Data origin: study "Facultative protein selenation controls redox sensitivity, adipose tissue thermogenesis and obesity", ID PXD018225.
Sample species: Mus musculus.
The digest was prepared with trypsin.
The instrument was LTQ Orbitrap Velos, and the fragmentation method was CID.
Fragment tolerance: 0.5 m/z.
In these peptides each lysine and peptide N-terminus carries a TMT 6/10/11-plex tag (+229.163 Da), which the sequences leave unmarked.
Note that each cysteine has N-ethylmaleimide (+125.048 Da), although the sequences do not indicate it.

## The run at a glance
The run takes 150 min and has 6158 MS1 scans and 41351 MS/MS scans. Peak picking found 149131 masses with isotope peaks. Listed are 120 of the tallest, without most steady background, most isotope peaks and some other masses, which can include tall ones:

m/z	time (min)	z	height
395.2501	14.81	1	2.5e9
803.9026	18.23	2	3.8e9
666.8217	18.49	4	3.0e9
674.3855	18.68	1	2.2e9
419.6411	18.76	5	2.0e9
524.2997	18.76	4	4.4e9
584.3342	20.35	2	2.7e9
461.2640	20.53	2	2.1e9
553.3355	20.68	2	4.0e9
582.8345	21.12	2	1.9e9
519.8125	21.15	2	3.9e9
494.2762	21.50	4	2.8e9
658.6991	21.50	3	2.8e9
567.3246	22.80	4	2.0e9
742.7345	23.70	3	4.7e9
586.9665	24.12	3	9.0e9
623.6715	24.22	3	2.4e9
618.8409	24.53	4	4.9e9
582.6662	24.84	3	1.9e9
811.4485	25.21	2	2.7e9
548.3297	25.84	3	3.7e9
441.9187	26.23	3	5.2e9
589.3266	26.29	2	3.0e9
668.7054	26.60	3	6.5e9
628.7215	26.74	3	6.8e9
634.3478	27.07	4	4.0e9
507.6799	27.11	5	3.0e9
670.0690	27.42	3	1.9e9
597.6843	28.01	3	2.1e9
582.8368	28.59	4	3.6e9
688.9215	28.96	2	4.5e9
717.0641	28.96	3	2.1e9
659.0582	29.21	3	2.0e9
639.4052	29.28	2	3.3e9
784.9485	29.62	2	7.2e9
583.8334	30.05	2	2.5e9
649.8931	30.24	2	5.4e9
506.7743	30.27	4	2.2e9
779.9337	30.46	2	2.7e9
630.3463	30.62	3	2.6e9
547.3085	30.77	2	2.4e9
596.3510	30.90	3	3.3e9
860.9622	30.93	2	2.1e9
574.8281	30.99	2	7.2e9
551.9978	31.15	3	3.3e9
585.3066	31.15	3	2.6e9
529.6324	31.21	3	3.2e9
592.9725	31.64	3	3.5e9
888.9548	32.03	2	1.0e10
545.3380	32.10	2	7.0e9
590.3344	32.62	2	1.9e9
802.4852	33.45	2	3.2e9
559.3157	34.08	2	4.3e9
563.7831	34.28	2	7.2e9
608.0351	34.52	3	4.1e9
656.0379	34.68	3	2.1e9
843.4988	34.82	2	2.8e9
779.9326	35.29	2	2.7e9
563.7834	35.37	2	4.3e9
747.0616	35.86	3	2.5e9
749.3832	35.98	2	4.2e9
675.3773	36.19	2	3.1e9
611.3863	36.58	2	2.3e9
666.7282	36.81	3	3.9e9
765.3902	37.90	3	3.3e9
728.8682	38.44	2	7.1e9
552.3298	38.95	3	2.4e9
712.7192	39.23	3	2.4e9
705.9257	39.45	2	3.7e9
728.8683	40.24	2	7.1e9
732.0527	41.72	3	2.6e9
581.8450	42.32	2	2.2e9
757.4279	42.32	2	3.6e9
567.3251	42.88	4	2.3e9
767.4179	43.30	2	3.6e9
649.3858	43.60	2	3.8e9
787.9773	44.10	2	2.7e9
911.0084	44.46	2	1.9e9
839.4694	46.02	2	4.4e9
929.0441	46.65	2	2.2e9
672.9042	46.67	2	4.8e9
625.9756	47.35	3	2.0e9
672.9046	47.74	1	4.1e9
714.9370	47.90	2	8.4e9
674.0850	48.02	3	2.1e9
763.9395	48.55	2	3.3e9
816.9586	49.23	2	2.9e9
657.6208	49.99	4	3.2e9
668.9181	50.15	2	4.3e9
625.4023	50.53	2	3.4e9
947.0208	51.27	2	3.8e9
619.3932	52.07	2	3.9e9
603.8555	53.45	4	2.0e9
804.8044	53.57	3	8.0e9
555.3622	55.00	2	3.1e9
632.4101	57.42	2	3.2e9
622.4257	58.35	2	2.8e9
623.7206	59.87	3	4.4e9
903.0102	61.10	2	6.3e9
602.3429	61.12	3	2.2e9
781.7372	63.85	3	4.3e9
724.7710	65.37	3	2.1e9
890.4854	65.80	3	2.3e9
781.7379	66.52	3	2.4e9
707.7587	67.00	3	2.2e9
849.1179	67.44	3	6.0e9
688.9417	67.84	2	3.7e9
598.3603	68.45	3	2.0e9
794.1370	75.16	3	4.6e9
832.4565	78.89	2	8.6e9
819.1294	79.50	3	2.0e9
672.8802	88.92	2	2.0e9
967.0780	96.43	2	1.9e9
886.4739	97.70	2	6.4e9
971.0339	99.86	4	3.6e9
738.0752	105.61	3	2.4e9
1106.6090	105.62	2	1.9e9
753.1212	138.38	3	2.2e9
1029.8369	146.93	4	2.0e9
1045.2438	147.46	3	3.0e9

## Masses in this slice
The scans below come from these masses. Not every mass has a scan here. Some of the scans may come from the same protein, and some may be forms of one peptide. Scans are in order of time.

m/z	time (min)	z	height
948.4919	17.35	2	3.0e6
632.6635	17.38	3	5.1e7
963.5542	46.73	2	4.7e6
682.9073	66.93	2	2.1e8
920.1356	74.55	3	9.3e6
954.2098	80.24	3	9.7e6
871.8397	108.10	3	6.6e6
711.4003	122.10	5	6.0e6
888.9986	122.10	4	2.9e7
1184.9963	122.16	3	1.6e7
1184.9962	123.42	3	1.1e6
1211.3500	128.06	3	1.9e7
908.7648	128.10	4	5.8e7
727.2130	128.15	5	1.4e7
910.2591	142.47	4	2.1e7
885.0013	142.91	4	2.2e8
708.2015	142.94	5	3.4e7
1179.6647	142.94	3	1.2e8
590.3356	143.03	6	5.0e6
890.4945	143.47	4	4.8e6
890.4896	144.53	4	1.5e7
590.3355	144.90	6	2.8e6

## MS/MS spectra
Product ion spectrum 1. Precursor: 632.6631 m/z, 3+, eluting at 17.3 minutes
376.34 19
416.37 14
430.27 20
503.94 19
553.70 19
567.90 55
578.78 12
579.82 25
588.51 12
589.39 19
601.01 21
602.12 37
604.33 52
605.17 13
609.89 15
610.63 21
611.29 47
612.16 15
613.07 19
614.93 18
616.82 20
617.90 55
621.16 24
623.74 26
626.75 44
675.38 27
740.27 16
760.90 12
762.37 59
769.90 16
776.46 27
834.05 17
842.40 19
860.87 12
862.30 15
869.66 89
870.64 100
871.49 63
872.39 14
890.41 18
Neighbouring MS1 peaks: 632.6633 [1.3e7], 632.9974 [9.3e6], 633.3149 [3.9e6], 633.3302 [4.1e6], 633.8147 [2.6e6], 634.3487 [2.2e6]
Assignment: DRTQEFQSACK, 0.99
Protein: Syntaxin-5 (Stx5, Q8K1E0)
Ion assignments:
762.37 → y4
567.90 → b7^2
604.33 → y2
611.29 → b8^2
626.75 → precursor-H2O^3
675.38 → y3
776.46 → y10^2
430.27 → b5^2
503.94 → b6^2
376.34 → y1
890.41 → y5
605.17 → y2 13C
760.90 → b10^2

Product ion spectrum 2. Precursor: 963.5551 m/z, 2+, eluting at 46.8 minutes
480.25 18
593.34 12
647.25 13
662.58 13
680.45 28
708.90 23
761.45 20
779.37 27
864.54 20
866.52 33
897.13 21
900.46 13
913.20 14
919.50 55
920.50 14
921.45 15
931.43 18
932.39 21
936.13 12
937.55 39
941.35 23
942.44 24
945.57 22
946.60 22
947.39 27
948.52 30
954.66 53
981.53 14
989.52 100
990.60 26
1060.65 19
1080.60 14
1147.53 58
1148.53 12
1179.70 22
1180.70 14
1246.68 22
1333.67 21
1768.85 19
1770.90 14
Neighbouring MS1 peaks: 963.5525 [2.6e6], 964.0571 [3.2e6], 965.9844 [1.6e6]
Assignment: SYLSVSAPLSSTAGK, 0.99
Protein: LIM domain-containing protein 1 (Limd1, Q9QXD8)
Ion assignments:
989.52 → y8
1147.53 → y10
919.50 → b7-H2O
954.66 → precursor-H2O^2
937.55 → b7
866.52 → b6
680.45 → b4
779.37 → y6 or b5
990.60 → y8 13C
1246.68 → y11
1333.67 → y12
761.45 → b5-H2O or y6-H2O
1060.65 → y9
480.25 → b2
920.50 → b7-H2O 13C
593.34 → b3
1148.53 → y10 13C

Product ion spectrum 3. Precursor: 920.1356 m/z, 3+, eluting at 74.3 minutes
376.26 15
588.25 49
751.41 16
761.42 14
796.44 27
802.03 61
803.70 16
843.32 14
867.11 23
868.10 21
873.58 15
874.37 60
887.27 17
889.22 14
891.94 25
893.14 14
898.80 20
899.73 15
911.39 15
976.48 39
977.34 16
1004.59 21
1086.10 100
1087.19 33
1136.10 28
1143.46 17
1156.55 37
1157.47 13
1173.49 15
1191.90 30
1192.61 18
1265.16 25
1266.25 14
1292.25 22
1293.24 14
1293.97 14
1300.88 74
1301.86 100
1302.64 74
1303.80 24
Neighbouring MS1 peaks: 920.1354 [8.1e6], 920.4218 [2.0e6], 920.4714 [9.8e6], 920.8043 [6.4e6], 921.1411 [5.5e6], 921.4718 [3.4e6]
Assignment: GGEDYYLELCERPVQFEK, 0.90
Protein: Regulator of MON1-CCZ1 complex (Rmc1, Q8VC42)
Ion assignments:
1086.10 → y14^2
802.03 → y10^2
588.25 → b4
976.48 → y6
1156.55 → b8
1191.90 → b17^2
891.94 → b12^2
1004.59 → y13^2
1143.46 → y15^2
977.34 → y6 13C
751.41 → b5
376.26 → y1
1157.47 → b8 13C

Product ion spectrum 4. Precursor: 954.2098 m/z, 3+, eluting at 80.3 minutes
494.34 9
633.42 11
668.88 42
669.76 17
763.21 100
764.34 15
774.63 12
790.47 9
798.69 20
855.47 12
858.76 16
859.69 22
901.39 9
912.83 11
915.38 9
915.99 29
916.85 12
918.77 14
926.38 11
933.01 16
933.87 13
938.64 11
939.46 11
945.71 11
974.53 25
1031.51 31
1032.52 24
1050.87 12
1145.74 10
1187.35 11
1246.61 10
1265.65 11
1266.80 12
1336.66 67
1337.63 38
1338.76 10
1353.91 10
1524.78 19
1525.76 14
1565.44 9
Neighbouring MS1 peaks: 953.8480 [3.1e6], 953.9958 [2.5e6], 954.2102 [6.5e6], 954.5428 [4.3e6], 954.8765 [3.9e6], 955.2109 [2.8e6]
Assignment: VRLPCQTLAPGPELGPSTAELK, 0.90
Protein: LIM domain-containing protein 1 (Limd1, Q9QXD8)
Ion assignments:
763.21 → y13^2
1336.66 → b9
668.88 → b9^2
1337.63 → b9 13C
1031.51 → y8
915.99 → b14^2
974.53 → y7
1032.52 → y8 13C
798.69 → y14^2
1524.78 → y13
858.76 → b13^2
1525.76 → y13 13C
1266.80 → y21^2
855.47 → y15^2
1265.65 → b8
633.42 → b8^2
790.47 → y5

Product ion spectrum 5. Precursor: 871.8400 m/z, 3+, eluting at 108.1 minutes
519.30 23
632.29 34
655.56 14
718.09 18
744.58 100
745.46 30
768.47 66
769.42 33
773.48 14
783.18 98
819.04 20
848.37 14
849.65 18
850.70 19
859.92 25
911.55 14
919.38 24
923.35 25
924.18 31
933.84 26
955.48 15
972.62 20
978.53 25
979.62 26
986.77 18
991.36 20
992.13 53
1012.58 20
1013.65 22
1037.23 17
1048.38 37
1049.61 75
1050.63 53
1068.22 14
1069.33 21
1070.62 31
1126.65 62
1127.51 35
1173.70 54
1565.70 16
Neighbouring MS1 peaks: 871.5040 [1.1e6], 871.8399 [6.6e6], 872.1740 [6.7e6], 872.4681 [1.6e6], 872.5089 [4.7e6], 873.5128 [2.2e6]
Assignment: APVSALPLAPNNLGGGPIILGAESR, 0.90
Protein: Syntaxin-5 (Stx5, Q8K1E0)
Ion assignments:
744.58 → b13^2
783.18 → y16^2
1049.61 → b9
768.47 → b6
1126.65 → y12
1050.63 → b9 13C
1048.38 → b20^2
1127.51 → y12 13C
632.29 → y6
769.42 → b6 13C
978.53 → b8
923.35 → y19^2
519.30 → y5
1069.33 → y11
1012.58 → y10
955.48 → y9
655.56 → b5

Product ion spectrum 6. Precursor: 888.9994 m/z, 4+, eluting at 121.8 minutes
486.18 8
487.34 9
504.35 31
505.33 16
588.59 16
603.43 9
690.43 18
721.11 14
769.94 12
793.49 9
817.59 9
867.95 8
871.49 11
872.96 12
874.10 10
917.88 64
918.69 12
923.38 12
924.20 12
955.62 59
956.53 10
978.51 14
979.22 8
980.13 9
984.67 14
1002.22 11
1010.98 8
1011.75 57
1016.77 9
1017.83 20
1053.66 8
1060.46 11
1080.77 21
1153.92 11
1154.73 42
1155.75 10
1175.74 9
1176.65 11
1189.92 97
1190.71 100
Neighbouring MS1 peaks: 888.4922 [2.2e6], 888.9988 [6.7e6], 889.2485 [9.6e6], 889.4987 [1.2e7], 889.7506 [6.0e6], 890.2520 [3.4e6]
Assignment: AGLSLKDM(+15.99)DLIDVNEAFAPQFLSVQK, 0.90
Protein: 3-ketoacyl-CoA thiolase, mitochondrial (Acaa2, Q8BWT1)
Ion assignments:
1189.92 → b18^2
1011.75 → b6-NH3
504.35 → y2
1080.77 → b16^2
690.43 → y4
588.59 → y8^2
923.38 → b13^2
603.43 → y3
1175.74 → y8
487.34 → y2-NH3

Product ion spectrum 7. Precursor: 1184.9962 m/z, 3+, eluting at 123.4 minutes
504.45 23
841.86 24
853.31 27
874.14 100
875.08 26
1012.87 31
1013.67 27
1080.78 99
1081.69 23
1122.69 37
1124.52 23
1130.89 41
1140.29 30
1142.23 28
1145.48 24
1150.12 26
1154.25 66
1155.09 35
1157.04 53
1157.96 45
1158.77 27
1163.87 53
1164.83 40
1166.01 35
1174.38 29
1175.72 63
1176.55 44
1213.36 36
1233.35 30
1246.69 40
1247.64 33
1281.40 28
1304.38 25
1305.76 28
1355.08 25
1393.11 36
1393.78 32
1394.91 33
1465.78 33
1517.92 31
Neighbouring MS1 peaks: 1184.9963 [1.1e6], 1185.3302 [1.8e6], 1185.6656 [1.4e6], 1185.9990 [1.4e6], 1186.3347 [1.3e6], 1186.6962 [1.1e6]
Same neutral mass as scan 6, in a different charge state, but 2 min later. Shared peaks include scan 6's b16^2, y2 and y8.
Assignment: AGLSLKDM(+15.99)DLIDVNEAFAPQFLSVQK, 0.60 / another sequence or form, 0.40
Protein: 3-ketoacyl-CoA thiolase, mitochondrial (Acaa2, Q8BWT1), if the peptide is right
Ion assignments:
874.14 → b12^2
1080.78 → b16^2
1154.25 → b17^2
1175.72 → y8
1176.55 → y8 13C
1246.69 → y9
1247.64 → y9 13C
1394.91 → y10 13C
1393.78 → y10
1145.48 → b17-H2O^2 or b17-NH3^2
504.45 → y2

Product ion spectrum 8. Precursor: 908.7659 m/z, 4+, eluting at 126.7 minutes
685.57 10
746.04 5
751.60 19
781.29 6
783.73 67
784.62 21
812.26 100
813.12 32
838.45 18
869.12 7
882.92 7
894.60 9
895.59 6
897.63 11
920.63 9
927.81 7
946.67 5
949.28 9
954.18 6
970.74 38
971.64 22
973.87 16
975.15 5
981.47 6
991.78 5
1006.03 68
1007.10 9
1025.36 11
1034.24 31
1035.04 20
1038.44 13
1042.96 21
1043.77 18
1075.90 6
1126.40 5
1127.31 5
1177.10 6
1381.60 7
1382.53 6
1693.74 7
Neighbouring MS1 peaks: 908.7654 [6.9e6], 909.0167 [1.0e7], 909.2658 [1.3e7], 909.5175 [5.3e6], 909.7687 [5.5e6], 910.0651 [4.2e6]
Assignment: VVGYFVSGCDPTIM(+15.99)GIGPVPAINGALKK, 0.90
Protein: 3-ketoacyl-CoA thiolase, mitochondrial (Acaa2, Q8BWT1)
Ion assignments:
812.26 → y12^2
783.73 → y11^2 or y19-H2O^3
970.74 → y15^2
1034.24 → b17^2
1038.44 → b8
1025.36 → b17-H2O^2 or b17-NH3^2
685.57 → y9^2
920.63 → b14^2
894.60 → b6
949.28 → b15^2
1381.60 → b10
1382.53 → b10 13C
895.59 → b6 13C
981.47 → b7
946.67 → y23^3
1126.40 → y18^2

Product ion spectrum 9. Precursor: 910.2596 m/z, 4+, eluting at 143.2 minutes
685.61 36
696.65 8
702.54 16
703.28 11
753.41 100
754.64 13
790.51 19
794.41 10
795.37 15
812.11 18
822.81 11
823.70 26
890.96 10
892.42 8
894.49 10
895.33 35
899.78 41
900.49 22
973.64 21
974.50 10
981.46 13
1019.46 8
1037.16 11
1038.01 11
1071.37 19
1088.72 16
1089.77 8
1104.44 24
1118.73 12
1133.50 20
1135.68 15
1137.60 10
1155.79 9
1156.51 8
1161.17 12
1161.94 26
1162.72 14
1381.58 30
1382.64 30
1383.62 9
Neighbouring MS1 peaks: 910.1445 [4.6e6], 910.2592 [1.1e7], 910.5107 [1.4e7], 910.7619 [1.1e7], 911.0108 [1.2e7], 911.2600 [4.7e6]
Assignment: unassigned

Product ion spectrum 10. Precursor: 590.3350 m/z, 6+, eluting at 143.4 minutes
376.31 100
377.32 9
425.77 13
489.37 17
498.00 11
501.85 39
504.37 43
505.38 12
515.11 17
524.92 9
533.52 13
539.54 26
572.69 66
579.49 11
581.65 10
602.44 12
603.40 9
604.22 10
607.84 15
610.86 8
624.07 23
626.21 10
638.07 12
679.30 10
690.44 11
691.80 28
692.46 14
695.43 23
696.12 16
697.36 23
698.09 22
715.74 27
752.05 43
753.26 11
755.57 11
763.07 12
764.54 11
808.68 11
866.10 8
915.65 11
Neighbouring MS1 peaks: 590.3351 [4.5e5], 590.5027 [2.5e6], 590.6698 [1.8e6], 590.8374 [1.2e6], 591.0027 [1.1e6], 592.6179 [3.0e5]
Against scan 6, the neutral mass is about 16.00 Da lighter. Shared peaks include scan 6's y2 and y4. Shifted by that mass, divided by the ion's charge: that scan's b13^2 to 915.65.
Assignment: AGLSLKDMDLIDVNEAFAPQFLSVQK, 0.99
Protein: 3-ketoacyl-CoA thiolase, mitochondrial (Acaa2, Q8BWT1)
Ion assignments:
376.31 → y1
572.69 → b7^2
752.05 → b10^2
504.37 → y2
695.43 → b9^2
624.07 → y9^2
515.11 → b6^2
505.38 → y2 13C
638.07 → b8^2
690.44 → y4
915.65 → b13^2
808.68 → b11^2
377.32 → y1 13C
866.10 → b12^2

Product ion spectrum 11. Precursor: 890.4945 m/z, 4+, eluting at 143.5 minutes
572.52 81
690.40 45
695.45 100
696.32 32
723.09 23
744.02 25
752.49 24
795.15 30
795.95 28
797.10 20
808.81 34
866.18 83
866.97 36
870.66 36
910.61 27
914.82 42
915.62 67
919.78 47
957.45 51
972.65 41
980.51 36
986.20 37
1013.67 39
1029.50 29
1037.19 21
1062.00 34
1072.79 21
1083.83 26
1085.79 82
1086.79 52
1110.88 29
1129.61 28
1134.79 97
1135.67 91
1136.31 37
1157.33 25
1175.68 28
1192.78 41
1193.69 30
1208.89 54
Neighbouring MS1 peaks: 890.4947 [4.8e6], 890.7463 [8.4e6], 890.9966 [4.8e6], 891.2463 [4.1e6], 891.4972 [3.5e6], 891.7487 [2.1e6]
Assignment: no peptide assigned

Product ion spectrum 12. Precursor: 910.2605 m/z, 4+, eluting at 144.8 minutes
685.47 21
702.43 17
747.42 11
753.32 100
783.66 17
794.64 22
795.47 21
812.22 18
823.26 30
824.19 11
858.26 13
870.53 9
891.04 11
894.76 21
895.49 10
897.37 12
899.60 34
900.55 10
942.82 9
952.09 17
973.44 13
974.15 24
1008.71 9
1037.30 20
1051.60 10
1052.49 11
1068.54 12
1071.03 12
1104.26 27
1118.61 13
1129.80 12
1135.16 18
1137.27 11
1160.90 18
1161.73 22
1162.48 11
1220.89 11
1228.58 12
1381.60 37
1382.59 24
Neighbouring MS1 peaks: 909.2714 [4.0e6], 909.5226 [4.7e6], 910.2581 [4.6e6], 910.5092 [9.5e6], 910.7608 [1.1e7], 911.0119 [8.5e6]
Assignment: none found

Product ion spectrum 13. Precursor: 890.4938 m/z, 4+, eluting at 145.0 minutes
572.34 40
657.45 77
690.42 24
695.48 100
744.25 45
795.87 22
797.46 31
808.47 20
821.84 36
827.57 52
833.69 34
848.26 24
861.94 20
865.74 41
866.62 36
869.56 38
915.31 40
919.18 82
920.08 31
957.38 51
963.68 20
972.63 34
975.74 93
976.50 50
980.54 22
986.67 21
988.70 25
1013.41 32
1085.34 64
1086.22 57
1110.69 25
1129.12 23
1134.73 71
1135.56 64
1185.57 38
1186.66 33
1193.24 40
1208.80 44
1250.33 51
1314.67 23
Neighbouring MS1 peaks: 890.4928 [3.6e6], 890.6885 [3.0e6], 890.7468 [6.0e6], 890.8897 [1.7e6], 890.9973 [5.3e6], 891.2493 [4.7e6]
Assignment: unassigned

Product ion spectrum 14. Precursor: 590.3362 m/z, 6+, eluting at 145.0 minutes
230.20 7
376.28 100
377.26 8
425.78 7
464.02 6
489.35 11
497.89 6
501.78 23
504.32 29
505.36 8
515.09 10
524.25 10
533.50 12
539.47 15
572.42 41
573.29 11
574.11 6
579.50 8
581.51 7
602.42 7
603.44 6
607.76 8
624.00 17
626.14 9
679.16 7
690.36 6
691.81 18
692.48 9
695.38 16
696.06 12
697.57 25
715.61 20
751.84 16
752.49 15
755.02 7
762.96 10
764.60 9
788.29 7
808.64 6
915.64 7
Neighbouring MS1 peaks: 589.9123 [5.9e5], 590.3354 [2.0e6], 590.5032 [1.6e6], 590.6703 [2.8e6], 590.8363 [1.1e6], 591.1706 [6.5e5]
Same precursor as scan 10, but 2 min later. Shared peaks include that scan's b9^2, b10^2, b11^2, b13^2, y1, y2, y4 and y9^2.
Assignment: AGLSLKDMDLIDVNEAFAPQFLSVQK, 0.99
Protein: 3-ketoacyl-CoA thiolase, mitochondrial (Acaa2, Q8BWT1)
Ion assignments:
376.28 → y1
572.42 → b7^2
504.32 → y2
697.57 → y10^2
624.00 → y9^2
695.38 → b9^2
751.84 → b10^2
515.09 → b6^2
377.26 → y1 13C
505.36 → y2 13C
915.64 → b13^2
808.64 → b11^2
690.36 → y4

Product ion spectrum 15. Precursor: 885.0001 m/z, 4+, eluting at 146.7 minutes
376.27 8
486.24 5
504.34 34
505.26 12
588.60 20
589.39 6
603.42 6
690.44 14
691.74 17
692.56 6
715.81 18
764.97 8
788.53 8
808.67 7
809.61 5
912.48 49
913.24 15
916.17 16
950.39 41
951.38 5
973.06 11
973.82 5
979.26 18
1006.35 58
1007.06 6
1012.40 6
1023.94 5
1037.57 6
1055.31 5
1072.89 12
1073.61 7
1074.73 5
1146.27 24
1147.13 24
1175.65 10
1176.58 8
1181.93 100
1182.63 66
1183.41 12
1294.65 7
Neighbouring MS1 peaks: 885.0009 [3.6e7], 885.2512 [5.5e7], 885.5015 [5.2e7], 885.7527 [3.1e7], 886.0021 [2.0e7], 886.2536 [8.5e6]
Same neutral mass as scan 14, in a different charge state, but 2 min later. Recurring here: that scan's b11^2, y1, y2 and y4.
Assignment: AGLSLKDMDLIDVNEAFAPQFLSVQK, 0.90
Protein: 3-ketoacyl-CoA thiolase, mitochondrial (Acaa2, Q8BWT1)
Ion assignments:
1181.93 → b18^2
950.39 → y6 or y21-H2O^3
504.34 → y2
1146.27 → b17^2
588.60 → y8^2
690.44 → y4
1072.89 → b16^2
505.26 → y2 13C
1175.65 → y8
1176.58 → y8 13C
376.27 → y1
1294.65 → b20^2
808.67 → b11^2
603.42 → y3
486.24 → y2-H2O

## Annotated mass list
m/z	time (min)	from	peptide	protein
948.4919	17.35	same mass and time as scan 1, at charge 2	DRTQEFQSACK	Stx5
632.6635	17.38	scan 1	DRTQEFQSACK	Stx5
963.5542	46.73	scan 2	SYLSVSAPLSSTAGK	Limd1
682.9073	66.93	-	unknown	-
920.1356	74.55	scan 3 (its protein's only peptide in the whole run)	GGEDYYLELCERPVQFEK	Rmc1 (rests on one peptide)
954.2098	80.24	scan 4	VRLPCQTLAPGPELGPSTAELK	Limd1
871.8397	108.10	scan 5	APVSALPLAPNNLGGGPIILGAESR	Stx5
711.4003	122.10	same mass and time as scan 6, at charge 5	AGLSLKDM(+15.99)DLIDVNEAFAPQFLSVQK	Acaa2
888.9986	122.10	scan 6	AGLSLKDM(+15.99)DLIDVNEAFAPQFLSVQK	Acaa2
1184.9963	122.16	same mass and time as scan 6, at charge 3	AGLSLKDM(+15.99)DLIDVNEAFAPQFLSVQK	Acaa2
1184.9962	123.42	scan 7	AGLSLKDM(+15.99)DLIDVNEAFAPQFLSVQK (uncertain)	Acaa2, if the peptide is right
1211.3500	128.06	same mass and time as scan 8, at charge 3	VVGYFVSGCDPTIM(+15.99)GIGPVPAINGALKK	Acaa2
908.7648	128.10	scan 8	VVGYFVSGCDPTIM(+15.99)GIGPVPAINGALKK	Acaa2
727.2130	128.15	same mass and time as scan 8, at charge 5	VVGYFVSGCDPTIM(+15.99)GIGPVPAINGALKK	Acaa2
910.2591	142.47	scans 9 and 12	unknown	-
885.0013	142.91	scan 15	AGLSLKDMDLIDVNEAFAPQFLSVQK	Acaa2
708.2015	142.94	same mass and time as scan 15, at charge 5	AGLSLKDMDLIDVNEAFAPQFLSVQK	Acaa2
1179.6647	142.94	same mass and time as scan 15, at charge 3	AGLSLKDMDLIDVNEAFAPQFLSVQK	Acaa2
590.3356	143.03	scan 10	AGLSLKDMDLIDVNEAFAPQFLSVQK	Acaa2
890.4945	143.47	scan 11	unknown	-
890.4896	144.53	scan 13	unknown	-
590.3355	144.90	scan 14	AGLSLKDMDLIDVNEAFAPQFLSVQK	Acaa2

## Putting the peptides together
- Scans 1 and 5: 2 peptides of Syntaxin-5 (Stx5, Q8K1E0). These scans cover residues 59-69 and 214-238 of its 355 residues.
- Scans 2 and 4: 2 peptides of LIM domain-containing protein 1 (Limd1, Q9QXD8). These scans cover residues 335-349 and 419-440 of its 668 residues.
- Scans 6, 8, 10, 14 and 15: 2 peptides of 3-ketoacyl-CoA thiolase, mitochondrial (Acaa2, Q8BWT1). These scans cover residues 279-332 of its 397 residues. Scan 7 may belong here too.